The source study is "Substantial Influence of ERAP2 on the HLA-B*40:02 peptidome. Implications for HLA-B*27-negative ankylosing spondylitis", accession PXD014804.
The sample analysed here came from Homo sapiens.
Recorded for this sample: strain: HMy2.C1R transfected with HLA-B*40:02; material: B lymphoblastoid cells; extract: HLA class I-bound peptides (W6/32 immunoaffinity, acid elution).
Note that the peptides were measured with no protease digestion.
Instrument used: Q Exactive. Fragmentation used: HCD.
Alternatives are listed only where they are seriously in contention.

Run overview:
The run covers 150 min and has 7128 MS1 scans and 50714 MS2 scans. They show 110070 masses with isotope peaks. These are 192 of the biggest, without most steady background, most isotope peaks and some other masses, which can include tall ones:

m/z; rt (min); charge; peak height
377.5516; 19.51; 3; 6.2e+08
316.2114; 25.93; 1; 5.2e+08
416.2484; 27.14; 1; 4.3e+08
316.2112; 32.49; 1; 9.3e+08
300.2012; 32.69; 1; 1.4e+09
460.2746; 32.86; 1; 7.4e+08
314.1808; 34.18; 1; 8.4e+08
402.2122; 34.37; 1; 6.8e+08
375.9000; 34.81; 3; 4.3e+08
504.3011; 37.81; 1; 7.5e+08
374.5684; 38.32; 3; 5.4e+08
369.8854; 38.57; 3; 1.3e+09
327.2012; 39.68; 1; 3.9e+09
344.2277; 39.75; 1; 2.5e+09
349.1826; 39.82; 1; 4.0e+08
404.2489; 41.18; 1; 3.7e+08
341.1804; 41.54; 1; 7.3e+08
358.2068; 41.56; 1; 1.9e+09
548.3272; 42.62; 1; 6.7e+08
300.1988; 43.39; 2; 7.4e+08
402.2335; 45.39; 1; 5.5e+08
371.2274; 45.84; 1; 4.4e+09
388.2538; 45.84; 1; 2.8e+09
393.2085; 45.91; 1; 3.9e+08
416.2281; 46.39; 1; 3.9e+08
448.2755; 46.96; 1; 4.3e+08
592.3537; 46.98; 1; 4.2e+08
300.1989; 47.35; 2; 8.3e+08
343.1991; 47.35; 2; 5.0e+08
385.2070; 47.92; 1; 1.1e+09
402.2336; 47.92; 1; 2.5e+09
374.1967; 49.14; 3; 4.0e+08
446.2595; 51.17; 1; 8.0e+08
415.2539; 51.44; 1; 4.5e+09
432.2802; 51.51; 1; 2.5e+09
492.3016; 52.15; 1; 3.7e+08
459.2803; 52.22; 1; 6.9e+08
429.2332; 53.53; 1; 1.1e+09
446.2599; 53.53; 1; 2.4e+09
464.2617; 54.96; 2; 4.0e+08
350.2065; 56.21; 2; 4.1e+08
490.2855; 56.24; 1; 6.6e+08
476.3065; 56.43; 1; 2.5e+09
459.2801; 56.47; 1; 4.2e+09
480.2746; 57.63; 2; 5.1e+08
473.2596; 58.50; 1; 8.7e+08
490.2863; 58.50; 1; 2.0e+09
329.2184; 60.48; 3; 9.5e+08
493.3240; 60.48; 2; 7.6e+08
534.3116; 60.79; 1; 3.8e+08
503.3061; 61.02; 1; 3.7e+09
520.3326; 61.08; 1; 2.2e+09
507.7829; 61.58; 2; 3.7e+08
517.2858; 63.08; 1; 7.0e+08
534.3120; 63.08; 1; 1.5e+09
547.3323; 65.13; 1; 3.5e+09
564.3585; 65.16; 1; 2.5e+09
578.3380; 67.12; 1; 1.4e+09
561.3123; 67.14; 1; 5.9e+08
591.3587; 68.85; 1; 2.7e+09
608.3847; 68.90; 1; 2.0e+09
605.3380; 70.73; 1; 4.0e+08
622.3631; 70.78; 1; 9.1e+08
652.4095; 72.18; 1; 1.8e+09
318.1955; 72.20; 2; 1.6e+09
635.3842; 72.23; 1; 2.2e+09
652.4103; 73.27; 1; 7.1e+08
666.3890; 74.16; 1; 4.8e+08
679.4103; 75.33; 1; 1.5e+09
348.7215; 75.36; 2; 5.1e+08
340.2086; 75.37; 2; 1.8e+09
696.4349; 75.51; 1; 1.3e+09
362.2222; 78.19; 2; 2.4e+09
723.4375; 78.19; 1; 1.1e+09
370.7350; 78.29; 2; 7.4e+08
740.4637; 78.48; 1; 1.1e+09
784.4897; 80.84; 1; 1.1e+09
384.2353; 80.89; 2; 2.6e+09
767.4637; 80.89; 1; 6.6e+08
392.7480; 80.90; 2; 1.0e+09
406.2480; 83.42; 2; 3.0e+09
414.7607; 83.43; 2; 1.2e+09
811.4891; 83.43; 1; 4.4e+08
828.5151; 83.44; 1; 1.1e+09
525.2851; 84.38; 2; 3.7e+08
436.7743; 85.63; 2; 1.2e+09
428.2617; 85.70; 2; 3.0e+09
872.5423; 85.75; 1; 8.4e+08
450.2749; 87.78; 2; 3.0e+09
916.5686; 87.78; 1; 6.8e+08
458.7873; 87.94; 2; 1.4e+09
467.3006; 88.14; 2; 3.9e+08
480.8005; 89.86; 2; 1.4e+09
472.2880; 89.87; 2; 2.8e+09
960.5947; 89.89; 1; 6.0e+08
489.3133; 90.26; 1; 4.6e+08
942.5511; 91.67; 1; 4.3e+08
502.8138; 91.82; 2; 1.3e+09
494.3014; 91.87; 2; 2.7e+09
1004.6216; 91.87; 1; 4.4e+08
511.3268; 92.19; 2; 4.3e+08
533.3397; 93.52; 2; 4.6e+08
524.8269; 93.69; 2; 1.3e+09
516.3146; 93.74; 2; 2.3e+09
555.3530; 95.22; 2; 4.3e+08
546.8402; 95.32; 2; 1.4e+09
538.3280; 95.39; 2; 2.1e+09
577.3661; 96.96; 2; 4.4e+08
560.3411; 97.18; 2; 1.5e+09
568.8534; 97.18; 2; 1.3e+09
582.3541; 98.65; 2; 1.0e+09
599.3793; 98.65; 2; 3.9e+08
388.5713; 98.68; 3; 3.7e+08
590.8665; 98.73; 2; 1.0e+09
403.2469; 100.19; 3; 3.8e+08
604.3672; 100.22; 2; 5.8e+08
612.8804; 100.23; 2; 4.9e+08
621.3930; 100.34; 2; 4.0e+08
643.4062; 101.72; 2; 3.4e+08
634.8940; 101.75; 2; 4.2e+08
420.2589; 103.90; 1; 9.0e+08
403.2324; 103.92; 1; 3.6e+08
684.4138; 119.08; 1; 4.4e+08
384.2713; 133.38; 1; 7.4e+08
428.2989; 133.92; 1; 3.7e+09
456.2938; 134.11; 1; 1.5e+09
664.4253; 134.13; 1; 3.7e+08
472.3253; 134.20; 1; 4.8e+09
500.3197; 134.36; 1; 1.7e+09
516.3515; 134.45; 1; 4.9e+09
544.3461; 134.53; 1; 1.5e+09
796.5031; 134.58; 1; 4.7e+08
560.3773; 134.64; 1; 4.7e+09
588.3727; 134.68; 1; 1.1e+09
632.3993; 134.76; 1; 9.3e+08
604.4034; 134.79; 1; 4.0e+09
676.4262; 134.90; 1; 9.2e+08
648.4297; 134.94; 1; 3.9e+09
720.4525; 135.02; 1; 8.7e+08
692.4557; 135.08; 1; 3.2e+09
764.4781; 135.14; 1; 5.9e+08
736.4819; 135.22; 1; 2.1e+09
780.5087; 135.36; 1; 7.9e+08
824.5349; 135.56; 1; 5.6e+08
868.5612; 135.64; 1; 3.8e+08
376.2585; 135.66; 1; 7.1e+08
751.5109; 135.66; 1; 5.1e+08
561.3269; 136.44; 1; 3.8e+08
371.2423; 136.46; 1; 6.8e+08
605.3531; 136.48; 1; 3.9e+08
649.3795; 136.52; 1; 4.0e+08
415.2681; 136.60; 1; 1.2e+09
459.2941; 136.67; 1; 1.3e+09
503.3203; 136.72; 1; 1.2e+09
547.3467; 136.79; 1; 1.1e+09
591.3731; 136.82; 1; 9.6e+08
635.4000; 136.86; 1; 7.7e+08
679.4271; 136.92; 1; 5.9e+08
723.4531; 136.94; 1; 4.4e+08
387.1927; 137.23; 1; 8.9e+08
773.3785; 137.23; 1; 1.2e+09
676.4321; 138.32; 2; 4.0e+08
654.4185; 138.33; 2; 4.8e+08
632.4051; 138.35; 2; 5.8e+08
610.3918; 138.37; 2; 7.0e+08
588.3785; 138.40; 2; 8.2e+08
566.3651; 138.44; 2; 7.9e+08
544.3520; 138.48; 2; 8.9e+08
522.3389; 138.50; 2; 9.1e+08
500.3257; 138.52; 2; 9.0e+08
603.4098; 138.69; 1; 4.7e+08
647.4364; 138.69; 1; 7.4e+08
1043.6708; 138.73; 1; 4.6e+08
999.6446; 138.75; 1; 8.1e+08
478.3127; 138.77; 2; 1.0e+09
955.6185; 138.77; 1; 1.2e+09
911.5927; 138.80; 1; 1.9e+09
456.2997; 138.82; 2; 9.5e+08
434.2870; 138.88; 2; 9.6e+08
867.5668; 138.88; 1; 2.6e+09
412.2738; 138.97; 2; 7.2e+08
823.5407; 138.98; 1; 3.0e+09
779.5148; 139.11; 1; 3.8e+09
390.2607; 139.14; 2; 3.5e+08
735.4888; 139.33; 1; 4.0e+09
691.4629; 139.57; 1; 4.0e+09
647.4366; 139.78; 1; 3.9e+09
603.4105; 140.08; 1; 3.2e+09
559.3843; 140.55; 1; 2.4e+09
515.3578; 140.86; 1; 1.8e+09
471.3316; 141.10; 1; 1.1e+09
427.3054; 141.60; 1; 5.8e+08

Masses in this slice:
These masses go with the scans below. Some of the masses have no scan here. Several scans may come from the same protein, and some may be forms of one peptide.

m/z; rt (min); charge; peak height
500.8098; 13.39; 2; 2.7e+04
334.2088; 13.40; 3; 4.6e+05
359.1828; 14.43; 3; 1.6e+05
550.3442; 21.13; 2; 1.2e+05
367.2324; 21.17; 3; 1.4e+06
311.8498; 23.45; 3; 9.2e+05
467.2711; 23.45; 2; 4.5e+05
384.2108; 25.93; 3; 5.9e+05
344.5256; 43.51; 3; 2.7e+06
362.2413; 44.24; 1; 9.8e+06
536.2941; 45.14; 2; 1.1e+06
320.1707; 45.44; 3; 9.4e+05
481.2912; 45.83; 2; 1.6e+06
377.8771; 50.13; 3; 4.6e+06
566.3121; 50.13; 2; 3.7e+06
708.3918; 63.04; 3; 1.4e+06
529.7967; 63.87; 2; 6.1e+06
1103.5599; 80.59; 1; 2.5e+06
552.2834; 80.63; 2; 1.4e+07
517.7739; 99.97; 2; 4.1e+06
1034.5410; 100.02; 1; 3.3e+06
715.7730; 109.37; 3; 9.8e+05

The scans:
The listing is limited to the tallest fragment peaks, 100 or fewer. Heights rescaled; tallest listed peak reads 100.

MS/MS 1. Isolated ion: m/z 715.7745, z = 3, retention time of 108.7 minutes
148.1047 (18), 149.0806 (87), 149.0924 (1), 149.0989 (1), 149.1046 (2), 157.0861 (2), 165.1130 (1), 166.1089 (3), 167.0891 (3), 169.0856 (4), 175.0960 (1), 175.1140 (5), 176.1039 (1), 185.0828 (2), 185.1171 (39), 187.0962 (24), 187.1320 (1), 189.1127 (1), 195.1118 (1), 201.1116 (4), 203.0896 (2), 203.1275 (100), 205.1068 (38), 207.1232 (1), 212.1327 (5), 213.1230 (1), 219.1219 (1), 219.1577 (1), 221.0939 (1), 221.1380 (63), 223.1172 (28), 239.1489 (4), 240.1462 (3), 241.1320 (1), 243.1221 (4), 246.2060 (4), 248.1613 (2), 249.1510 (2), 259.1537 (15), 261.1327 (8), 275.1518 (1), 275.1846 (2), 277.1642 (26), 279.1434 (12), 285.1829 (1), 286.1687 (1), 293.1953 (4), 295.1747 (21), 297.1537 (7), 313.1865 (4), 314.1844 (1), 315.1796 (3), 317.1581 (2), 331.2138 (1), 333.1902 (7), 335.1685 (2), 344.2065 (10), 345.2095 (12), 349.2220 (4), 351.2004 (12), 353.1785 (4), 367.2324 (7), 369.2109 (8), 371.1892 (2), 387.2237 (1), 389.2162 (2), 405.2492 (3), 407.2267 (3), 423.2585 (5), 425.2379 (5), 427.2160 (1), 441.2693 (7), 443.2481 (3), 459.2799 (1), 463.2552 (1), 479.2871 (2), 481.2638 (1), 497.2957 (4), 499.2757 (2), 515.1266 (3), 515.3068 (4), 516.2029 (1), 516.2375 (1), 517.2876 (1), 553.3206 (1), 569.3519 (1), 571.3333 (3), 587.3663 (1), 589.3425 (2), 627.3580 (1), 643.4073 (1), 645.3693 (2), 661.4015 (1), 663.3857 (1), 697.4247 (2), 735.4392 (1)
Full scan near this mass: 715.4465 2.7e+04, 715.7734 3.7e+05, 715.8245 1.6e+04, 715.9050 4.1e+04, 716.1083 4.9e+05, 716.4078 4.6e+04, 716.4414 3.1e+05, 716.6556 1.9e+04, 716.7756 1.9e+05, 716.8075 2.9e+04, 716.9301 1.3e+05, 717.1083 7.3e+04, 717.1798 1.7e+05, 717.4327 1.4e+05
Peaks accounted for: nothing assigned
Best match: no confident match

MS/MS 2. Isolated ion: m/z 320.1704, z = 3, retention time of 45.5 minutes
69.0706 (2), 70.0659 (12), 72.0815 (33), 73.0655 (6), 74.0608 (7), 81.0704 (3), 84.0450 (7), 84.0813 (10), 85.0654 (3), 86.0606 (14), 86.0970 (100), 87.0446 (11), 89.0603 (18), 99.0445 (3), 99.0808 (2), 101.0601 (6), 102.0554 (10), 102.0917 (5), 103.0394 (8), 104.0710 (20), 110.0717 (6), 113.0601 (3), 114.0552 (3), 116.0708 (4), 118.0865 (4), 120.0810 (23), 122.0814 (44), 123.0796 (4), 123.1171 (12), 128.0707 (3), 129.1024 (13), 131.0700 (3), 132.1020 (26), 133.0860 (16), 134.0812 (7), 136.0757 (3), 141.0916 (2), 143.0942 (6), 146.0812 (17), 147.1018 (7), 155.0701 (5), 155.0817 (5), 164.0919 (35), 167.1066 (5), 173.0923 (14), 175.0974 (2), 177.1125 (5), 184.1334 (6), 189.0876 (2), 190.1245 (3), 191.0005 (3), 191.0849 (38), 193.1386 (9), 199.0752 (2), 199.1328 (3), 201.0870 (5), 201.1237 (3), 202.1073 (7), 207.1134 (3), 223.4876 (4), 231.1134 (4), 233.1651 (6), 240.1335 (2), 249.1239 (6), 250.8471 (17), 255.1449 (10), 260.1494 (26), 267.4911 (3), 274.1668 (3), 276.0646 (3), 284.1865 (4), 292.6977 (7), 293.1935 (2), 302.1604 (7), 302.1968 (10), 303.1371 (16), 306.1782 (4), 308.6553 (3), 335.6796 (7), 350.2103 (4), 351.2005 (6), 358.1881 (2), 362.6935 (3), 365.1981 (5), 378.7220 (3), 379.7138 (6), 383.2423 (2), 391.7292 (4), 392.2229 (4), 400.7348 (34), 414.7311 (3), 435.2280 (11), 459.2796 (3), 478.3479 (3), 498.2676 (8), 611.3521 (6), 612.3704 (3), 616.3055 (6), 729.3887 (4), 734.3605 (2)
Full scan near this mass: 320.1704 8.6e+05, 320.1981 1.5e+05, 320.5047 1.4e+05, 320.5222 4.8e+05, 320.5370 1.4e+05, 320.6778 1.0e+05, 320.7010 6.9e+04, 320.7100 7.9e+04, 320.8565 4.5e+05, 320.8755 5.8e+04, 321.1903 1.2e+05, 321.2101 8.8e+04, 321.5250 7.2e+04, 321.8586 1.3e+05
Peaks accounted for:
- 118.0865: y1+
- 255.1449: y2+
- 383.2423: y3+
- 498.2676: y4+
- 611.3521: y5+
- 306.1782: y5++
- 379.7138: y6++
- 201.0870: b2+
- 435.2280: y7-H2O++
- 173.0923: a2+
- 72.0815: immonium V
- 84.0450: immonium E-H2O
- 84.0813: immonium K-NH3
- 86.0970: immonium L/I
- 102.0554: immonium E
- 110.0717: immonium H
- 120.0810: immonium F
Best match: AEFLDKHV, probability 0.99
Protein: Squalene synthase (FDFT1, P37268)

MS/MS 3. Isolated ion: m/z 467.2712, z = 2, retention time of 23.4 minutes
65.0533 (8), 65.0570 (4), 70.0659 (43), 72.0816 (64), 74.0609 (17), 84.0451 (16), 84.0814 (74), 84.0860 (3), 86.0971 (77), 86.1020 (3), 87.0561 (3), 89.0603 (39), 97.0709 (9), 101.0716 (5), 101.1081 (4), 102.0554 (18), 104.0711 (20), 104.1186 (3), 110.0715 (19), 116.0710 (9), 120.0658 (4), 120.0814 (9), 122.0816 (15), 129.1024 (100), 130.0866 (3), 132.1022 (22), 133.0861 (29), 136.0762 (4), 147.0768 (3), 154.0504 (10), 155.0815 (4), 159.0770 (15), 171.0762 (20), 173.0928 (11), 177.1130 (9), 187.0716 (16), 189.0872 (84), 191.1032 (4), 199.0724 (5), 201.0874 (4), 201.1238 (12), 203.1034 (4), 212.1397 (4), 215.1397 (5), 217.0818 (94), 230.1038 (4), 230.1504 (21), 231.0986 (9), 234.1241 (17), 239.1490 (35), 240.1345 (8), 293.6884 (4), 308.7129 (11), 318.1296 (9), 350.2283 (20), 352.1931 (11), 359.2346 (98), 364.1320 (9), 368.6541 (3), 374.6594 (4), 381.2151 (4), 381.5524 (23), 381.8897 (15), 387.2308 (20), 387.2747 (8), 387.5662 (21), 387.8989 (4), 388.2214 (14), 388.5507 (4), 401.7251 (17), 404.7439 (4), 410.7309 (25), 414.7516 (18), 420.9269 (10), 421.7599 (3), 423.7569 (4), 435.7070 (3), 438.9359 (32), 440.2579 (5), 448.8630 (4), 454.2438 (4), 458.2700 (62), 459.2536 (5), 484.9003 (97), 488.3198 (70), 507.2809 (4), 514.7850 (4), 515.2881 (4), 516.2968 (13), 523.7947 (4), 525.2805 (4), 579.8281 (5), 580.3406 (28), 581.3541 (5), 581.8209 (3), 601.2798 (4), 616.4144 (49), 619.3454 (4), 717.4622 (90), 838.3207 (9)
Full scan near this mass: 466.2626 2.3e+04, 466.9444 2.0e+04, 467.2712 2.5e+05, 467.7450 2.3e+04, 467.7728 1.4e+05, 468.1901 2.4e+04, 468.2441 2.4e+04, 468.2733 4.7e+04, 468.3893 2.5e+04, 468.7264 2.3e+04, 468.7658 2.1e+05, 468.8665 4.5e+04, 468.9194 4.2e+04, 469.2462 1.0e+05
Peaks accounted for:
- 132.1022: y1+
- 387.2747: y3+
- 488.3198: y4+
- 616.4144: y5+
- 308.7129: y5++
- 717.4622: y6+
- 359.2346: y6++
- 423.7569: y7++
- 217.0818: b2+
- 318.1296: b3+
- 352.1931: b6++
- 401.7251: b7++
- 350.2283: y6-H2O++
- 414.7516: y7-H2O++
- 199.0724: b2-H2O+
- 189.0872: a2+
- 458.2700: precursor-H2O++
- 203.1034: internal-ET-CO
- 212.1397: internal-TK-H2O
- 230.1504: internal-TK
- 231.0986: internal-ET
- 72.0816: immonium V
- 74.0609: immonium T
- 84.0451: immonium E-H2O
- 84.0814: immonium K-NH3
- 86.0971: immonium L/I
- 101.1081: immonium K
- 102.0554: immonium E
Best match: SETKTRVL, probability 0.95
Protein: Cell cycle regulator of non-homologous end joining (CYREN, Q9BWK5)

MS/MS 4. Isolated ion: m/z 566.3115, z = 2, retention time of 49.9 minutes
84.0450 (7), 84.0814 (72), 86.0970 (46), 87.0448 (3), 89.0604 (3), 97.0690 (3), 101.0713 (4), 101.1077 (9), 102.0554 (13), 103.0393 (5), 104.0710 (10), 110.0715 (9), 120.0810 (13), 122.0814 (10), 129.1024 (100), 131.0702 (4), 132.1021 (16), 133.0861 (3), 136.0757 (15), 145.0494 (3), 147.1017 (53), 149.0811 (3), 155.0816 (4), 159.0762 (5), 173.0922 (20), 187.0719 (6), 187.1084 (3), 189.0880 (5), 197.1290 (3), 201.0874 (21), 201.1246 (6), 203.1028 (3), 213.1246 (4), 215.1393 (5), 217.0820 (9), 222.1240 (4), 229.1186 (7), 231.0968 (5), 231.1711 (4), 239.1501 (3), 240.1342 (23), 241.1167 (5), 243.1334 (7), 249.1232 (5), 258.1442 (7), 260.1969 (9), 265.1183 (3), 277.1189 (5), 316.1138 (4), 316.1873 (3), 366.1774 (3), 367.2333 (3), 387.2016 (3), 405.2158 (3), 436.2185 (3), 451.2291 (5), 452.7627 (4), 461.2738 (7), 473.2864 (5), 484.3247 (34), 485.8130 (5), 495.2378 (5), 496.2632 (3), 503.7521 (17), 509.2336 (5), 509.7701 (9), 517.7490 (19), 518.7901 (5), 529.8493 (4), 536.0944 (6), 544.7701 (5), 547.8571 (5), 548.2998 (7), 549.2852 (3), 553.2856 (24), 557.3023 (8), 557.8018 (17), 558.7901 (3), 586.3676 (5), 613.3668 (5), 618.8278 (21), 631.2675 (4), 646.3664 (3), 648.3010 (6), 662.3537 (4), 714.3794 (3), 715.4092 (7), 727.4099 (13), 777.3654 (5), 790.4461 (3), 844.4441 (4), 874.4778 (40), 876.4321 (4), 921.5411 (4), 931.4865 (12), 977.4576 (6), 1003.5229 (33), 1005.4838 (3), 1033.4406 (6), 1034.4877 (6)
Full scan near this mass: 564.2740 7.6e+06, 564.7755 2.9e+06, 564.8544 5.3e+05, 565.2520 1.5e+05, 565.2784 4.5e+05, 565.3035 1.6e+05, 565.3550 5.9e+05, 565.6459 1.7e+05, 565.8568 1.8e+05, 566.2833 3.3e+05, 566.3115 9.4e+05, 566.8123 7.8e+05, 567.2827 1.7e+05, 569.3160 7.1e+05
Peaks accounted for:
- 132.1021: y1+
- 231.1711: y2+
- 484.3247: y4+
- 613.3668: y5+
- 727.4099: y6+
- 874.4778: y7+
- 1003.5229: y8+
- 258.1442: b2+
- 405.2158: b3+
- 648.3010: b5+
- 451.2291: b7++
- 240.1342: b2-H2O+
- 241.1167: b2-NH3+
- 387.2016: b3-H2O+
- 631.2675: b5-NH3+
- 101.1077: a1+
- 557.3023: precursor-H2O++
- 557.8018: precursor-NH3++
- 84.0450: immonium E-H2O
- 84.0814: immonium K-NH3
- 86.0970: immonium L/I
- 102.0554: immonium E
- 120.0810: immonium F
Best match: KEFNEPRVL, probability 0.99
Protein: Protein furry homolog-like (FRYL, O94915)

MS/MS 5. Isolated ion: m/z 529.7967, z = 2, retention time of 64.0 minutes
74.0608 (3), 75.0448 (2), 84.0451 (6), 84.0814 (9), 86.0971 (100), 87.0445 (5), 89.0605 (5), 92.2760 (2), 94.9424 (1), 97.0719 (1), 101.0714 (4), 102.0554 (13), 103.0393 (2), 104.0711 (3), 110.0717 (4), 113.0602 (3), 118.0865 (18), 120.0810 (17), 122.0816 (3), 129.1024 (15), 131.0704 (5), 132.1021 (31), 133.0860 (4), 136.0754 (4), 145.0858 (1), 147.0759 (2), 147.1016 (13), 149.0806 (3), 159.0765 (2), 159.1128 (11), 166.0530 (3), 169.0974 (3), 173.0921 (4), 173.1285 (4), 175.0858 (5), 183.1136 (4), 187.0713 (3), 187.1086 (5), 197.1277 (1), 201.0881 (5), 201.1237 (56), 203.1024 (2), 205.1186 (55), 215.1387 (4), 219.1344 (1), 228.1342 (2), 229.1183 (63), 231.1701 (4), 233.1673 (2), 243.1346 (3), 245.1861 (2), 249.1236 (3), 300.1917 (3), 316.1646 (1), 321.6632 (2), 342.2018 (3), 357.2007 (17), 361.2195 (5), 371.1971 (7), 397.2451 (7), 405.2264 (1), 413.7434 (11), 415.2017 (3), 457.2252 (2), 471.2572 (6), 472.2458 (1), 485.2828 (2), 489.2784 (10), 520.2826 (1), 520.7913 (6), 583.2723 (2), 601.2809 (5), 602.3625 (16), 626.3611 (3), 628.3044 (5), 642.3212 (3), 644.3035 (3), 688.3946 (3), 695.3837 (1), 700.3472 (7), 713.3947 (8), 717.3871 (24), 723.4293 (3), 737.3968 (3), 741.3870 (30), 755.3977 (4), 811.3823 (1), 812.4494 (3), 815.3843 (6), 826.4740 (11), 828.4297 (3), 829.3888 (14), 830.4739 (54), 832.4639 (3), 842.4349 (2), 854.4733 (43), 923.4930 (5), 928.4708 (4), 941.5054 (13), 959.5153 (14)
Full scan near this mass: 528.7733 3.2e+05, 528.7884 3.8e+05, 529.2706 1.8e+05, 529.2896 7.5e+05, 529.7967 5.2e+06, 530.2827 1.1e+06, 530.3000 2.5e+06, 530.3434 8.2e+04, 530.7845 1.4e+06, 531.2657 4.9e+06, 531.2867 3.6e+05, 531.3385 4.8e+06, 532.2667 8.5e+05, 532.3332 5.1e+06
Peaks accounted for:
- 118.0865: y1+
- 205.1186: y2+
- 361.2195: y3+
- 489.2784: y4+
- 602.3625: y5+
- 717.3871: y6+
- 830.4739: y7+
- 959.5153: y8+
- 229.1183: b2+
- 342.2018: b3+
- 457.2252: b4+
- 854.4733: b7+
- 941.5054: b8+
- 471.2572: b8++
- 187.1086: y2-H2O+
- 923.4930: b8-H2O+
- 201.1237: a2+
- 826.4740: a7+
- 520.7913: precursor-H2O++
- 215.1387: internal-EL-CO
- 243.1346: internal-EL
- 485.2828: internal-LQRS
- 84.0451: immonium E-H2O
- 86.0971: immonium L/I
- 101.0714: immonium Q
- 102.0554: immonium E
Best match: VELDLQRSV, probability 0.65; or VEERNLLSV, probability 0.35
More than one peptide fits the precursor and some of the fragments.
Protein: Phosphoinositide 3-kinase regulatory subunit 6 (PIK3R6, Q5UE93), if the peptide is right

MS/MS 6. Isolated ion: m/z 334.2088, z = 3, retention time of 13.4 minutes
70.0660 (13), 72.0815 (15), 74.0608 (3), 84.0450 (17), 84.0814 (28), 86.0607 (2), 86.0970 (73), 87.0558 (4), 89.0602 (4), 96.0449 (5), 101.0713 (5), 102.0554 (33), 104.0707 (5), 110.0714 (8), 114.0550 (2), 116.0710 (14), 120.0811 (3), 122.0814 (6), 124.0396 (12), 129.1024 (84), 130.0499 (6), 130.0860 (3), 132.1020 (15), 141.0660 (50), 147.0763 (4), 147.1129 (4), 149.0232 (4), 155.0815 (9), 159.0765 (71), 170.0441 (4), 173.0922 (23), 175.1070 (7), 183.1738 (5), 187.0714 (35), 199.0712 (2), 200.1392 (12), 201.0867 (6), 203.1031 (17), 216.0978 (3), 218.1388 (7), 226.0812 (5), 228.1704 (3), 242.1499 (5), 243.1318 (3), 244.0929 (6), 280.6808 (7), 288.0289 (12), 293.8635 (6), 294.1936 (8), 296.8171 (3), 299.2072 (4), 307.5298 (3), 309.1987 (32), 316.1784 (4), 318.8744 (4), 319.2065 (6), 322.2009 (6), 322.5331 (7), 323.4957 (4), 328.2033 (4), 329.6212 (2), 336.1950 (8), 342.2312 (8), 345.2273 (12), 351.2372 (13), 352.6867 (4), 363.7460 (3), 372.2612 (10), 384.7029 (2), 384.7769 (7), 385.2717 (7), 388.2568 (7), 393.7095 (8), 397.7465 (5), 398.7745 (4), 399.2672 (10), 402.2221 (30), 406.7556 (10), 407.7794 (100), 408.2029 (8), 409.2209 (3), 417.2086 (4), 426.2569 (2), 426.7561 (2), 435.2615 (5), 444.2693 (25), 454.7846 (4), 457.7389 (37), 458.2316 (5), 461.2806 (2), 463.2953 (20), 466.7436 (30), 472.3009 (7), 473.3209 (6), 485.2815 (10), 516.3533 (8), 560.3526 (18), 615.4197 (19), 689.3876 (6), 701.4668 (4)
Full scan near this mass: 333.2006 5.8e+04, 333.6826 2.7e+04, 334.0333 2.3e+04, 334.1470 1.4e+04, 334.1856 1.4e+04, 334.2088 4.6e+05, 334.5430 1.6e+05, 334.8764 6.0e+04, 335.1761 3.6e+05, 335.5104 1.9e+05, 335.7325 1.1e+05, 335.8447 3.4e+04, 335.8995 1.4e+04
Peaks accounted for:
- 132.1020: y1+
- 388.2568: y3+
- 516.3533: y4+
- 615.4197: y5+
- 372.2612: y6++
- 407.7794: y7++
- 472.3009: y8++
- 187.0714: b2+
- 435.2615: b8++
- 242.1499: y2-H2O+
- 243.1318: y2-NH3+
- 363.7460: y6-NH3++
- 399.2672: y7-NH3++
- 463.2953: y8-H2O++
- 426.2569: b8-H2O++
- 159.0765: a2+
- 328.2033: precursor-H2O+++
- 299.2072: internal-AKV
- 72.0815: immonium V
- 84.0450: immonium E-H2O
- 84.0814: immonium K-NH3
- 86.0970: immonium L/I
- 101.0713: immonium Q
- 102.0554: immonium E
- 426.7561: b8-H2O++ isotope
Best match: GEAKVKKQL, probability 0.99
Protein: Ribosome-binding protein 1 (RRBP1, Q9P2E9)

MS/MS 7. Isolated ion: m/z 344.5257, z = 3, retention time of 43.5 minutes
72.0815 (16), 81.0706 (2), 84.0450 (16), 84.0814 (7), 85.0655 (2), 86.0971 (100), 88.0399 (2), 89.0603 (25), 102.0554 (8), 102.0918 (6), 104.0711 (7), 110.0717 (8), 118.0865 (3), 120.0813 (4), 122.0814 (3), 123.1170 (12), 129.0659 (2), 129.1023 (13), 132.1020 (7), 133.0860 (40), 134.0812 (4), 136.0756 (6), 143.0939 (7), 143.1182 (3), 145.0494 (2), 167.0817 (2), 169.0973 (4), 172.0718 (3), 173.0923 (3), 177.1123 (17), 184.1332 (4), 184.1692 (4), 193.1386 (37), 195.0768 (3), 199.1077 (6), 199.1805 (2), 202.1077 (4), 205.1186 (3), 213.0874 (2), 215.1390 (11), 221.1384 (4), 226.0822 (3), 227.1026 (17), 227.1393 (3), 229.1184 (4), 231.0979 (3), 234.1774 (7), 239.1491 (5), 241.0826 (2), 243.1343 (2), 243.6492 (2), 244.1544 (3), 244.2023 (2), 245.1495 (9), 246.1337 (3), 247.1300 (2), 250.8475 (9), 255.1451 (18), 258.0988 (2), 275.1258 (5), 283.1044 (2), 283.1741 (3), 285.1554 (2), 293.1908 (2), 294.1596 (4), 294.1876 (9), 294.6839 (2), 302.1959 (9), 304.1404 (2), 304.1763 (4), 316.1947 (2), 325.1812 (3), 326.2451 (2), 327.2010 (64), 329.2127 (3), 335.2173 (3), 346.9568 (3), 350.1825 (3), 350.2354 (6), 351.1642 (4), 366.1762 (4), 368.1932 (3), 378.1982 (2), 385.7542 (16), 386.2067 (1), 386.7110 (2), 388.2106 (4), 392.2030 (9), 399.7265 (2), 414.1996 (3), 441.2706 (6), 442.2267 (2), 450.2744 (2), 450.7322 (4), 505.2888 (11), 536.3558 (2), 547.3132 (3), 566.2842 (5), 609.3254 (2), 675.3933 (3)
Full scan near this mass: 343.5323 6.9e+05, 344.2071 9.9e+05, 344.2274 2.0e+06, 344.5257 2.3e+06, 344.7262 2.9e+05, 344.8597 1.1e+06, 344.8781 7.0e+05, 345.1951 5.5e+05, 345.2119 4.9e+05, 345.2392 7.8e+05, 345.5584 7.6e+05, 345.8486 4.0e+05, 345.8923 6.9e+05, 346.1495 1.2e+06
Peaks accounted for:
- 118.0865: y1+
- 255.1451: y2+
- 392.2030: y3+
- 505.2888: y4+
- 675.3933: y6+
- 243.1343: b2+
- 414.1996: b4+
- 386.7110: y7-NH3++
- 215.1390: a2+
- 386.2067: a4+
- 285.1554: internal-NGI
- 388.2106: internal-IHH
- 72.0815: immonium V
- 84.0450: immonium E-H2O
- 86.0971: immonium L/I
- 102.0554: immonium E
- 110.0717: immonium H
Best match: LENGIIHHV, probability 0.99
Protein: Phosphatidylinositol 3,4,5-trisphosphate-dependent Rac exchanger 1 protein (PREX1, Q8TCU6) (or a close relative)

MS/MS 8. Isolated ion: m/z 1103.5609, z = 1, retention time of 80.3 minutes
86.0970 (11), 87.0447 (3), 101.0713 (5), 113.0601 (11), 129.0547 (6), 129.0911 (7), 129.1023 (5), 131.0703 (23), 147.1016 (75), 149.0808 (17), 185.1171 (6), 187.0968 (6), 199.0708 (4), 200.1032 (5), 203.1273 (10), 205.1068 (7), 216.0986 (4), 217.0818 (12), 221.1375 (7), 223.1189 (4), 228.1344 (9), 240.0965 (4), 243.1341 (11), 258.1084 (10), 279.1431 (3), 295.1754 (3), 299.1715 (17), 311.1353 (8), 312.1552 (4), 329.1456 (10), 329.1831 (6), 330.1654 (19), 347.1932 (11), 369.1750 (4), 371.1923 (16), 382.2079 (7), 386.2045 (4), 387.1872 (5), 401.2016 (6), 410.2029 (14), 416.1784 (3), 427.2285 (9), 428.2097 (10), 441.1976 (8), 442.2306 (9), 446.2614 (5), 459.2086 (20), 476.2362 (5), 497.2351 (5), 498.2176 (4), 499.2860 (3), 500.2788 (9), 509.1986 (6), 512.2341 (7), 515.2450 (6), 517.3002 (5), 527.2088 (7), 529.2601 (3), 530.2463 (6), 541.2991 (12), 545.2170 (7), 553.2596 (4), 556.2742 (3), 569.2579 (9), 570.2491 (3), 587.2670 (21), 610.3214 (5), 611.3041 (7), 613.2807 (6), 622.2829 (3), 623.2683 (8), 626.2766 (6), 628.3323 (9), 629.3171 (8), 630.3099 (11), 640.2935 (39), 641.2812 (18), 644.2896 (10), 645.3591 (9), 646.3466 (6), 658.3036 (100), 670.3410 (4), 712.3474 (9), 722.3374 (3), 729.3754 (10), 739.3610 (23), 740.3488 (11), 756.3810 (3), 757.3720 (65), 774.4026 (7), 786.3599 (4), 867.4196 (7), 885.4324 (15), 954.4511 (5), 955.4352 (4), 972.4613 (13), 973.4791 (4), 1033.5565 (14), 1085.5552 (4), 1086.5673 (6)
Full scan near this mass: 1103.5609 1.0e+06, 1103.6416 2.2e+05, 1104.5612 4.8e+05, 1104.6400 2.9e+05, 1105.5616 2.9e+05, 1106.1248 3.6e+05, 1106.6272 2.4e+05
Peaks accounted for:
- 347.1932: y3+
- 446.2614: y4+
- 517.3002: y5+
- 645.3591: y6+
- 774.4026: y7+
- 217.0818: b2+
- 330.1654: b3+
- 459.2086: b4+
- 587.2670: b5+
- 658.3036: b6+
- 757.3720: b7+
- 885.4324: b8+
- 972.4613: b9+
- 329.1831: y3-H2O+
- 499.2860: y5-H2O+
- 628.3323: y6-NH3+
- 569.2579: b5-H2O+
- 640.2935: b6-H2O+
- 641.2812: b6-NH3+
- 739.3610: b7-H2O+
- 740.3488: b7-NH3+
- 867.4196: b8-H2O+
- 954.4511: b9-H2O+
- 955.4352: b9-NH3+
- 630.3099: a6+
- 729.3754: a7+
- 1085.5552: precursor-H2O+
- 200.1032: internal-QA
- 216.0986: internal-QS
- 228.1344: internal-VQ
- 240.0965: internal-EQ-H2O
- 243.1341: internal-EI
- 258.1084: internal-EQ
- 299.1715: internal-QAV
- 311.1353: internal-EQA-H2O
- 329.1456: internal-EQA
- 371.1923: internal-IEQ
- 386.2045: internal-AVQS
- 427.2285: internal-QAVQ
- 442.2306: internal-IEQA
- 86.0970: immonium L/I
- 101.0713: immonium Q
Best match: SEIEQAVQSL, probability 0.99
Protein: Actin-related protein 2/3 complex subunit 5-like protein (ARPC5L, Q9BPX5)

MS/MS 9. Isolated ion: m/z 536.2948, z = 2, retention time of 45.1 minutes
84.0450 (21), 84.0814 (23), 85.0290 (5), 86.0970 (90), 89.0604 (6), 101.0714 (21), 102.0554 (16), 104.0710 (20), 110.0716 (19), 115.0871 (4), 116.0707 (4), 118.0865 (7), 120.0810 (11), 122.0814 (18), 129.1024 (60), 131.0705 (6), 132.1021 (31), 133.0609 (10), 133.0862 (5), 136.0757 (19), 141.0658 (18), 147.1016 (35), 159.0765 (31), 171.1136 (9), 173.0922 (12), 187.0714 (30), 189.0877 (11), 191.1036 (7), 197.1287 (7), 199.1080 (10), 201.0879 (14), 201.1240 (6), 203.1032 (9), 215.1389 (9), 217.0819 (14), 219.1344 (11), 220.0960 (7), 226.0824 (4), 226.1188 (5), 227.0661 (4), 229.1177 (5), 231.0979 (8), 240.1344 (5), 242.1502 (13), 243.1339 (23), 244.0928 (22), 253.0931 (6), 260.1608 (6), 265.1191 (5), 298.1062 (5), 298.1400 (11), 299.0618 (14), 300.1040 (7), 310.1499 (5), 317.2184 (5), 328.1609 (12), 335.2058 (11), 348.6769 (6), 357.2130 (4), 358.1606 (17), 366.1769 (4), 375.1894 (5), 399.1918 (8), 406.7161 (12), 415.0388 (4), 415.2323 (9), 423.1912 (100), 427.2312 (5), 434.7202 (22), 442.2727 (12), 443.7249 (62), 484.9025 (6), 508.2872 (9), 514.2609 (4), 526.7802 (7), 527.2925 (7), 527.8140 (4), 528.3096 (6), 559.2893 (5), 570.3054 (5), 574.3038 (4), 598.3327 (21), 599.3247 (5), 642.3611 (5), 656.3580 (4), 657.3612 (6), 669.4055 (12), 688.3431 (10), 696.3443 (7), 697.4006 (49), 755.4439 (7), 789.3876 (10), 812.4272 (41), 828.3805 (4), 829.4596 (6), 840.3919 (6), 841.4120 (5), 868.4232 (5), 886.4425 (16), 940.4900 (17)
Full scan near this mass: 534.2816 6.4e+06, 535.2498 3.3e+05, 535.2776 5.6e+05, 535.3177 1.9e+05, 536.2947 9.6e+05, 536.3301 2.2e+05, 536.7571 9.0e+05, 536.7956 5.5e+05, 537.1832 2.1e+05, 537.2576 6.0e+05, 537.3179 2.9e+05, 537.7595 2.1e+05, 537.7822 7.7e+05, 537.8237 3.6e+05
Peaks accounted for:
- 132.1021: y1+
- 260.1608: y2+
- 375.1894: y3+
- 829.4596: y7+
- 415.2323: y7++
- 243.1339: b2+
- 527.2925: b4+
- 598.3327: b5+
- 697.4006: b6+
- 812.4272: b7+
- 406.7161: b7++
- 940.4900: b8+
- 242.1502: y2-H2O+
- 358.1606: y3-NH3+
- 215.1389: a2+
- 669.4055: a6+
- 84.0450: immonium E-H2O
- 86.0970: immonium L/I
- 101.0714: immonium Q
- 102.0554: immonium E
Best match: LERQAVDQI, probability 0.99
Protein: Ezrin (EZR, P15311)

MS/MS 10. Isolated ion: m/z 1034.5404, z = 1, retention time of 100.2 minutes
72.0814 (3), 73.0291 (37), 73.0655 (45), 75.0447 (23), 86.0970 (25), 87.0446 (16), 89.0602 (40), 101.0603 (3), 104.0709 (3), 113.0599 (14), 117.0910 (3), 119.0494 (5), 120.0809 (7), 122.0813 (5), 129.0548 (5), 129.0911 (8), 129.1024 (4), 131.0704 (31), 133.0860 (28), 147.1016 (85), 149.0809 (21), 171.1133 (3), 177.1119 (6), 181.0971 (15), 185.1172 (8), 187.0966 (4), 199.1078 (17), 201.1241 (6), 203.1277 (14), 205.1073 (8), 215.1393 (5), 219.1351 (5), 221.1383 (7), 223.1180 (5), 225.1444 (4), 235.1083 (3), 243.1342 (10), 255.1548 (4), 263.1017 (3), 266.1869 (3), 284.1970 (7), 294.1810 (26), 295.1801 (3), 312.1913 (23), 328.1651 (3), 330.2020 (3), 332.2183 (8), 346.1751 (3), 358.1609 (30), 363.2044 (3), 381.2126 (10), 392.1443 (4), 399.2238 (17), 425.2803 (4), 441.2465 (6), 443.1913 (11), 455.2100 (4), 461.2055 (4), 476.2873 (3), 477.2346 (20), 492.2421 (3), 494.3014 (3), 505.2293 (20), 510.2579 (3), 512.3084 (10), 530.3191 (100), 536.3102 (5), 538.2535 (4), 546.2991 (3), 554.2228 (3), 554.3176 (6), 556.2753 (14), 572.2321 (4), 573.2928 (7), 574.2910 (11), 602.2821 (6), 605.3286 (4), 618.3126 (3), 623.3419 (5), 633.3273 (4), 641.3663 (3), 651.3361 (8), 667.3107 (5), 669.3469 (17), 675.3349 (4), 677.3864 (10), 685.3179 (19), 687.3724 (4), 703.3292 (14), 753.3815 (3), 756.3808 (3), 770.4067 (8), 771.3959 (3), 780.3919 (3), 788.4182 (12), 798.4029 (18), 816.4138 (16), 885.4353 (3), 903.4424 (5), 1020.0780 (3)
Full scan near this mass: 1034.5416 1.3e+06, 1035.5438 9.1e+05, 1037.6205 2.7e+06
Peaks accounted for:
- 219.1351: y2+
- 332.2183: y3+
- 530.3191: y5+
- 677.3864: y6+
- 243.1342: b2+
- 358.1609: b3+
- 505.2293: b4+
- 602.2821: b5+
- 703.3292: b6+
- 816.4138: b7+
- 903.4424: b8+
- 201.1241: y2-H2O+
- 512.3084: y5-H2O+
- 685.3179: b6-H2O+
- 798.4029: b7-H2O+
- 885.4353: b8-H2O+
- 215.1393: a2+
- 477.2346: a4+
- 574.2910: a5+
- 675.3349: a6+
- 788.4182: a7+
- 294.1810: internal-PTI-H2O
- 312.1913: internal-PTI
- 328.1651: internal-FPT-H2O
- 346.1751: internal-FPT
- 392.1443: internal-EDF
- 399.2238: internal-PTIS
- 461.2055: internal-DFPT
- 86.0970: immonium L/I
- 120.0809: immonium F
Best match: LEDFPTISL, probability 0.95
Protein: Squalene synthase (FDFT1, P37268)

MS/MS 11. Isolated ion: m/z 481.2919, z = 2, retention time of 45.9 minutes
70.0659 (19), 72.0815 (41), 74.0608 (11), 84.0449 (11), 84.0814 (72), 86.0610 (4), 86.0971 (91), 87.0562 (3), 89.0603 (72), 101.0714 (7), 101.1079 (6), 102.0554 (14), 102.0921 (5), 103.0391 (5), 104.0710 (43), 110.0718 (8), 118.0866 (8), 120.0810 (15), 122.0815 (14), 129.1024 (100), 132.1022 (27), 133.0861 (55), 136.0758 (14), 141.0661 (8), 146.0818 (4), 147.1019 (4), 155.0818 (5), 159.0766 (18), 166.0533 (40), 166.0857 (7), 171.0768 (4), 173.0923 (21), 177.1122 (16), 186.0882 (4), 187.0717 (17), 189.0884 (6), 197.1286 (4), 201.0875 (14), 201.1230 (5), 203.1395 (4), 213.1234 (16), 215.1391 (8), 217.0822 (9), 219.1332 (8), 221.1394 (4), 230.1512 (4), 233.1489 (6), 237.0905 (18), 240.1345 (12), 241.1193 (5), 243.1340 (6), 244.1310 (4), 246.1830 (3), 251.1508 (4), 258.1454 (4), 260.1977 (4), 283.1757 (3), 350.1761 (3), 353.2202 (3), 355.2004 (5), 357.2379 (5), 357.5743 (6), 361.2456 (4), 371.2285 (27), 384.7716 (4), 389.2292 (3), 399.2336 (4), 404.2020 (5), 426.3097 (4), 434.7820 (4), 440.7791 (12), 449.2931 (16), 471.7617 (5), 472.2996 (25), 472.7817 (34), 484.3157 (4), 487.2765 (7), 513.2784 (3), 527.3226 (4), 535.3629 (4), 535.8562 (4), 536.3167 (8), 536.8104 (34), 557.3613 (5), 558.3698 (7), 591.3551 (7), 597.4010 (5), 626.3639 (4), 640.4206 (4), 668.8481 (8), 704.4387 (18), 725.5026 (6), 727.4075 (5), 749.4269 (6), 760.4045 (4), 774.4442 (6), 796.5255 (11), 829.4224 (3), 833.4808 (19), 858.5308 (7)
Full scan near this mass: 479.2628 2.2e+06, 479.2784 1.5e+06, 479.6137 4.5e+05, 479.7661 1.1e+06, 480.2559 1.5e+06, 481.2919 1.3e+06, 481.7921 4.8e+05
Peaks accounted for:
- 166.0533: y1+
- 237.0905: y2+
- 350.1761: y3+
- 591.3551: y5+
- 704.4387: y6+
- 833.4808: y7+
- 258.1454: b2+
- 371.2285: b3+
- 796.5255: b7+
- 173.0923: y2-CH4SO+
- 240.1345: b2-H2O+
- 241.1193: b2-NH3+
- 353.2202: b3-H2O+
- 101.1079: a1+
- 230.1512: a2+
- 449.2931: precursor-CH4SO++
- 472.7817: precursor-NH3++
- 426.3097: internal-KLLA
- 484.3157: internal-EIKL
- 84.0449: immonium E-H2O
- 84.0814: immonium K-NH3
- 86.0971: immonium L/I
- 102.0554: immonium E
Best match: KEIKLLAM[+15.9949], probability 0.95
Protein: Condensin-2 complex subunit D3 (NCAPD3, P42695)

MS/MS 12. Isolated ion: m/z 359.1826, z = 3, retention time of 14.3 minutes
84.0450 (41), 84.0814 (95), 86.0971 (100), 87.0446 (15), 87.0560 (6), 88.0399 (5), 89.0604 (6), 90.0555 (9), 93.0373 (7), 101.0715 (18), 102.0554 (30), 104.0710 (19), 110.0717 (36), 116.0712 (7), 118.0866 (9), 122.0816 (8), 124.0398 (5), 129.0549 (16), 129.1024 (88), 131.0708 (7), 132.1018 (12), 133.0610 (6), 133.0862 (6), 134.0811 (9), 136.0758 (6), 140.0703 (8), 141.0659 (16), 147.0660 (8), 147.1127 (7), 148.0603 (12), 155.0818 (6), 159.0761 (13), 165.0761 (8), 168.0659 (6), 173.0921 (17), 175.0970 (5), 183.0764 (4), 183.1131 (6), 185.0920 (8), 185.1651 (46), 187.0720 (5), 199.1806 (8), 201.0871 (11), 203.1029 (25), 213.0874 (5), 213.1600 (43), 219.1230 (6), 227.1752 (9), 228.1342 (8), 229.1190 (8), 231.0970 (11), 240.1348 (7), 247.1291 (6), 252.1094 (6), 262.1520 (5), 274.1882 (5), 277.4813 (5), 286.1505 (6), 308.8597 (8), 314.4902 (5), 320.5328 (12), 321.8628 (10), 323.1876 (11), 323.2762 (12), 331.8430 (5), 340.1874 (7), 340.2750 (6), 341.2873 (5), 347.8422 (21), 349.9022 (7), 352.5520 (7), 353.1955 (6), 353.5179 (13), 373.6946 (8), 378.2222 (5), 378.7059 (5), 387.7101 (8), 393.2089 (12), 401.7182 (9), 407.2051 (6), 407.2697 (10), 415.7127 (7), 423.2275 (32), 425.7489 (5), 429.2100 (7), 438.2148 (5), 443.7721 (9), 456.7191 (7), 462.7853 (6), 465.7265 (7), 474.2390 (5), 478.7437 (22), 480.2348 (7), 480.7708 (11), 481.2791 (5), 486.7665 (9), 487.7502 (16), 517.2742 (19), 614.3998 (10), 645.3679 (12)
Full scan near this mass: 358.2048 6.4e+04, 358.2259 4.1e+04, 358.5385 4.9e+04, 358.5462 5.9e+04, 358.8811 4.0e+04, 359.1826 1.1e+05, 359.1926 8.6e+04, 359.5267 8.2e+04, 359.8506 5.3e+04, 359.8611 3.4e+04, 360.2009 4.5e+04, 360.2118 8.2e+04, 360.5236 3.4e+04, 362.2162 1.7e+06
Peaks accounted for:
- 118.0866: y1+
- 274.1882: y2+
- 517.2742: y4+
- 645.3679: y5+
- 323.1876: y5++
- 387.7101: y6++
- 423.2275: y7++
- 487.7502: y8++
- 231.0970: b2+
- 378.7059: y6-H2O++
- 478.7437: y8-H2O++
- 213.0874: b2-H2O+
- 203.1029: a2+
- 84.0450: immonium E-H2O
- 84.0814: immonium K-NH3
- 87.0560: immonium N
- 102.0554: immonium E
Best match: TEAEKNERV, probability 0.90
Protein: Ezrin (EZR, P15311) (or a close relative)

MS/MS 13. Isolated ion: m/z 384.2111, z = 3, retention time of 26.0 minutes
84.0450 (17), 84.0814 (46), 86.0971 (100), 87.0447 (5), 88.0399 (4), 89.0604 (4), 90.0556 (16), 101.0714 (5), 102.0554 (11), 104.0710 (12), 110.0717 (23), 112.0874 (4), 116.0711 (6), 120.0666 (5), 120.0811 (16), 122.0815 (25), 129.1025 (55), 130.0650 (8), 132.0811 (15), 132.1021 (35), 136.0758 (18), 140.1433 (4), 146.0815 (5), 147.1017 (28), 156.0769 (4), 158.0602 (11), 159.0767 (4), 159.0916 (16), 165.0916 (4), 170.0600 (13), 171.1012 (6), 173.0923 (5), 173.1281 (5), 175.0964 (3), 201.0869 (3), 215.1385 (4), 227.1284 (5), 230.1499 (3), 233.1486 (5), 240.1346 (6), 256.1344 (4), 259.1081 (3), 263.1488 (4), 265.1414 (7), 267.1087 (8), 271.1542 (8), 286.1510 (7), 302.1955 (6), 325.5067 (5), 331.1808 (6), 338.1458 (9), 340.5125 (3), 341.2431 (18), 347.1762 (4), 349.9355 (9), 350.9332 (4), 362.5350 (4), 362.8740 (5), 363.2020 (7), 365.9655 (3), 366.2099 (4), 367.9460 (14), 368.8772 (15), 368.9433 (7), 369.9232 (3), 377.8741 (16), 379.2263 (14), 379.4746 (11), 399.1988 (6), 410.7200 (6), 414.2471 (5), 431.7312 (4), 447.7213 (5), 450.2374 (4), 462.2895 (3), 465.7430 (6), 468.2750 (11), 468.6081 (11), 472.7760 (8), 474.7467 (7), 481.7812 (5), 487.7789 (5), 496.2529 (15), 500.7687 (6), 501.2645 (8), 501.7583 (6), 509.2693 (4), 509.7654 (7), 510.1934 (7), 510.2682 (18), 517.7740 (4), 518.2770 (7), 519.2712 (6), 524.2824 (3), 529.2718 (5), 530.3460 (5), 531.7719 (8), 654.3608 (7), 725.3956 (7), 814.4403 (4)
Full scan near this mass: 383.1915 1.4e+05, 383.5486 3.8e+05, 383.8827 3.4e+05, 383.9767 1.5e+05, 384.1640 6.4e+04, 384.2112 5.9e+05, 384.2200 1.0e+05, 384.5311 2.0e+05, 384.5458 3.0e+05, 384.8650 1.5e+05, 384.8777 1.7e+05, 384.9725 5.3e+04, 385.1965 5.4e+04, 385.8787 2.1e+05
Peaks accounted for:
- 132.1021: y1+
- 230.1499: y4++
- 286.1510: b2+
- 414.2471: b3+
- 529.2718: b4+
- 265.1414: b4++
- 410.7200: b6++
- 474.7467: b7++
- 510.2682: b8++
- 256.1344: b4-H2O++
- 465.7430: b7-H2O++
- 501.2645: b8-H2O++
- 501.7583: b8-NH3++
- 84.0450: immonium E-H2O
- 84.0814: immonium K-NH3
- 86.0971: immonium L/I
- 88.0399: immonium D
- 101.0714: immonium Q
- 102.0554: immonium E
- 112.0874: immonium R-NH3
- 136.0758: immonium Y
Best match: REKDYKQAL, probability 0.99
Protein: Zinc finger CCCH domain-containing protein 7B (ZC3H7B, Q9UGR2)

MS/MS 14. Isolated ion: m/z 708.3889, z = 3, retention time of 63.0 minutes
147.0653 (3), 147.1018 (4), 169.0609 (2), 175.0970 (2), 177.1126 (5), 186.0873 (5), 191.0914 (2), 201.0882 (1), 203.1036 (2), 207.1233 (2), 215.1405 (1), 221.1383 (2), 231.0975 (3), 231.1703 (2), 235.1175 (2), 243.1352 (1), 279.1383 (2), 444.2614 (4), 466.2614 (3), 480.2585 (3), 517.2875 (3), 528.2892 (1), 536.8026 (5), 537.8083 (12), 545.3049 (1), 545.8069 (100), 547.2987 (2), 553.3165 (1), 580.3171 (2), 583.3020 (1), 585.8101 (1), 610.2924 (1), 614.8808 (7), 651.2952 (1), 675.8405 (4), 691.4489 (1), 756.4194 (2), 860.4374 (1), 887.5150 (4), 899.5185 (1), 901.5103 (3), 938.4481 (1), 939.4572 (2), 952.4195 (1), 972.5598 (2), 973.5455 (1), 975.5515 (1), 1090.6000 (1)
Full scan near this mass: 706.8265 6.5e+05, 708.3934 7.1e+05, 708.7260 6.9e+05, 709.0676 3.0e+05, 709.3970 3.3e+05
Peaks accounted for: nothing assigned
Best match: no confident match

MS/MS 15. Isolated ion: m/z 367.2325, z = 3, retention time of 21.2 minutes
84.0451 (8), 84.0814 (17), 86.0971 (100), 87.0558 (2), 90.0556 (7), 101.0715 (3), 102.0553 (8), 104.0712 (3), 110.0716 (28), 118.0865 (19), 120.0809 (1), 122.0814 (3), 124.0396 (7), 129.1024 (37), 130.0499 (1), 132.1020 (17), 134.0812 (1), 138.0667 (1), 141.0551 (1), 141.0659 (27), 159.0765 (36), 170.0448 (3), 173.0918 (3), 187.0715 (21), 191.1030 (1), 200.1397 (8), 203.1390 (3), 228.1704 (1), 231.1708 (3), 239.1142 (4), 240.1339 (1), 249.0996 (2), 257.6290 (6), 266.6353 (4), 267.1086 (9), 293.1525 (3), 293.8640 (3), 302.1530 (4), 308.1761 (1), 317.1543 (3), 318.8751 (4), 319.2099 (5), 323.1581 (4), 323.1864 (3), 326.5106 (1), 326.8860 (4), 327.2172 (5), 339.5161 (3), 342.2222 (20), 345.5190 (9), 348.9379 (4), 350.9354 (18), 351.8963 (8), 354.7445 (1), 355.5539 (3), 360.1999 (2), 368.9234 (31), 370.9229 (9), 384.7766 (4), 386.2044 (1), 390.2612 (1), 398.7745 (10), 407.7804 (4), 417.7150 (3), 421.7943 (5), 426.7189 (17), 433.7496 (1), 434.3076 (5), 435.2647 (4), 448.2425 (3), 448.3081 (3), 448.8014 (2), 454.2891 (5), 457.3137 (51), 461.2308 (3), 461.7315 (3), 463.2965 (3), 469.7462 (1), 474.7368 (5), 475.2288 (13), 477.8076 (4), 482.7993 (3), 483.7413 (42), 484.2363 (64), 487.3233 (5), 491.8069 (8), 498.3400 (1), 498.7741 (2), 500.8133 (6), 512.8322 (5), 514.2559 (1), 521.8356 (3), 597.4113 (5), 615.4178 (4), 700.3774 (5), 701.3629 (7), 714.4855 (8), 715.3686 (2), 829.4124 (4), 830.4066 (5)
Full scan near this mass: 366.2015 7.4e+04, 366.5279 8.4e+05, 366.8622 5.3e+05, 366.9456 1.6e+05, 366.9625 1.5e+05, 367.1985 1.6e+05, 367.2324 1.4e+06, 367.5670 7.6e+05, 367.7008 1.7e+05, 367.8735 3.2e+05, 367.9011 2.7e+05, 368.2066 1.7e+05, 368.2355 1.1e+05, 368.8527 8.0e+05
Against scan 6, the neutral mass is about 99.07 Da heavier. The peaks in common include scan 6's b2+ and b8++. Moved by the same mass, divided by the ion's charge: scan 6's y1+ to 231.1708 (y2+ here), y3+ to 487.3233 (y4+ here), y4+ to 615.4178 (y5+ here), y5+ to 714.4855 (y6+ here), y6++ to 421.7943 (y7++ here).
Peaks accounted for:
- 118.0865: y1+
- 231.1708: y2+
- 487.3233: y4+
- 615.4178: y5+
- 714.4855: y6+
- 421.7943: y7++
- 457.3137: y8++
- 521.8356: y9++
- 187.0715: b2+
- 386.2044: b4+
- 435.2647: b8++
- 491.8069: b9++
- 448.8014: y8-NH3++
- 512.8322: y9-H2O++
- 482.7993: b9-H2O++
- 159.0765: a2+
- 498.3400: internal-KKQL
- 84.0451: immonium E-H2O
- 84.0814: immonium K-NH3
- 86.0971: immonium L/I
- 101.0715: immonium Q
- 102.0553: immonium E
Best match: GEAKVKKQLV, probability 0.99
Protein: Ribosome-binding protein 1 (RRBP1, Q9P2E9)

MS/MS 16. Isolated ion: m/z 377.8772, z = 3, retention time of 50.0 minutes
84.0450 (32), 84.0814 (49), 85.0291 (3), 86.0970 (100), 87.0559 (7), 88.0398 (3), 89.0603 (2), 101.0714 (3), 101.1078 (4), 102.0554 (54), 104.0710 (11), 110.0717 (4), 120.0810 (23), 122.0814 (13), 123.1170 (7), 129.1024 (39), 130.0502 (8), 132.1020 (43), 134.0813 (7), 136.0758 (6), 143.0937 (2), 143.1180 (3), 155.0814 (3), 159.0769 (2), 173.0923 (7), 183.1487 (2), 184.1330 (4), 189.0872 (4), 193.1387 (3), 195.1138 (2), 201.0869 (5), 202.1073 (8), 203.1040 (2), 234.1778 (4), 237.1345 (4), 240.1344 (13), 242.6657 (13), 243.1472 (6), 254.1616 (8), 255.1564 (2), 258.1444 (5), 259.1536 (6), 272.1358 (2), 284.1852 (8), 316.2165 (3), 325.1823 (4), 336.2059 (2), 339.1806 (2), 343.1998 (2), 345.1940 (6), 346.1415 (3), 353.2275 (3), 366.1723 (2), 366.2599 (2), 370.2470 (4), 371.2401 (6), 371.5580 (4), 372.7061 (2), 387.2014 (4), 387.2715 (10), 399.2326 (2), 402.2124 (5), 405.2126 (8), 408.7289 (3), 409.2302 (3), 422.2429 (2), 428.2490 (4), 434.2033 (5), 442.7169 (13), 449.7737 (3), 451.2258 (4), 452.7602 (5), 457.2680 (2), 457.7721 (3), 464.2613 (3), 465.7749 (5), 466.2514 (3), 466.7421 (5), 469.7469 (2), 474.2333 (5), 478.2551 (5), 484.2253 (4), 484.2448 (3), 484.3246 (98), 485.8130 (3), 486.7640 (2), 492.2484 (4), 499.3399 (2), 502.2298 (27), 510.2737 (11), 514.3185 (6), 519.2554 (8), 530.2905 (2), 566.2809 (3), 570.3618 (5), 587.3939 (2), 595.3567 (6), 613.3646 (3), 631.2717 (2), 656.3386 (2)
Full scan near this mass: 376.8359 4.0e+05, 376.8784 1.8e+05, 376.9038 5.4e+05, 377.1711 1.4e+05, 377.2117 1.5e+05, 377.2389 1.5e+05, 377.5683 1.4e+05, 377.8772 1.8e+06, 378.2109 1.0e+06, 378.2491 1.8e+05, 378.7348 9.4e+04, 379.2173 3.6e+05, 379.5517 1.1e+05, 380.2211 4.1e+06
The same neutral mass as scan 4, in a different charge state and at about the same time. Recurring here: scan 4's b2+, b3+, b7++, y1+, y4+ and y5+.
Peaks accounted for:
- 132.1020: y1+
- 387.2715: y3+
- 484.3246: y4+
- 242.6657: y4++
- 613.3646: y5+
- 258.1444: b2+
- 405.2126: b3+
- 519.2554: b4+
- 451.2258: b7++
- 370.2470: y3-NH3+
- 595.3567: y5-H2O+
- 240.1344: b2-H2O+
- 387.2014: b3-H2O+
- 502.2298: b4-NH3+
- 631.2717: b5-NH3+
- 442.7169: b7-NH3++
- 492.2484: b8-NH3++
- 101.1078: a1+
- 254.1616: internal-PR
- 353.2275: internal-PRV
- 84.0450: immonium E-H2O
- 84.0814: immonium K-NH3
- 86.0970: immonium L/I
- 87.0559: immonium N
- 102.0554: immonium E
- 120.0810: immonium F
Best match: KEFNEPRVL, probability 0.99
Protein: Protein furry homolog-like (FRYL, O94915)

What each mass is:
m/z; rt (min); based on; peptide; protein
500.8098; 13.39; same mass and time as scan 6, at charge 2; GEAKVKKQL; RRBP1
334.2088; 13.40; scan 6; GEAKVKKQL; RRBP1
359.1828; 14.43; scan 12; TEAEKNERV; EZR (or a close relative)
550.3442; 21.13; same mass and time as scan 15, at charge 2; GEAKVKKQLV; RRBP1
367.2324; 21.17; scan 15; GEAKVKKQLV; RRBP1
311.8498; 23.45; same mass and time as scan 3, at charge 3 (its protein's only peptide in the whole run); SETKTRVL; CYREN (rests on one peptide)
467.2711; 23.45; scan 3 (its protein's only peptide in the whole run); SETKTRVL; CYREN (rests on one peptide)
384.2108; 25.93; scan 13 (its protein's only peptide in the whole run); REKDYKQAL; ZC3H7B (rests on one peptide)
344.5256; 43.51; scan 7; LENGIIHHV; PREX1 (or a close relative)
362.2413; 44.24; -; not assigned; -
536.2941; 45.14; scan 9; LERQAVDQI; EZR
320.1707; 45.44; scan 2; AEFLDKHV; FDFT1
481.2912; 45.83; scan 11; KEIKLLAM[+15.9949]; NCAPD3
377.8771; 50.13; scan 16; KEFNEPRVL; FRYL
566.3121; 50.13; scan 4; KEFNEPRVL; FRYL
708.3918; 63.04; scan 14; not assigned; -
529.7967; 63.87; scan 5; VELDLQRSV (uncertain); PIK3R6, if the peptide is right
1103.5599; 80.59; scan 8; SEIEQAVQSL; ARPC5L
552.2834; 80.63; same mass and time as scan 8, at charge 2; SEIEQAVQSL; ARPC5L
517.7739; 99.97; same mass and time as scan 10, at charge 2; LEDFPTISL; FDFT1
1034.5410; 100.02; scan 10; LEDFPTISL; FDFT1
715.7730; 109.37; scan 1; not assigned; -

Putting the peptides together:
- Scans 2 and 10: 2 peptides of Squalene synthase (FDFT1, P37268). These scans cover residues 122-130 and 155-162 of its 417 residues.
- Scans 6 and 15: 2 peptides of Ribosome-binding protein 1 (RRBP1, Q9P2E9). These scans cover residues 740-749 of its 1410 residues.
- Scans 9 and 12: 2 peptides of Ezrin (EZR, P15311). These scans cover residues 403-411 and 519-527 of its 586 residues. 1 of the peptides could also come from a close relative.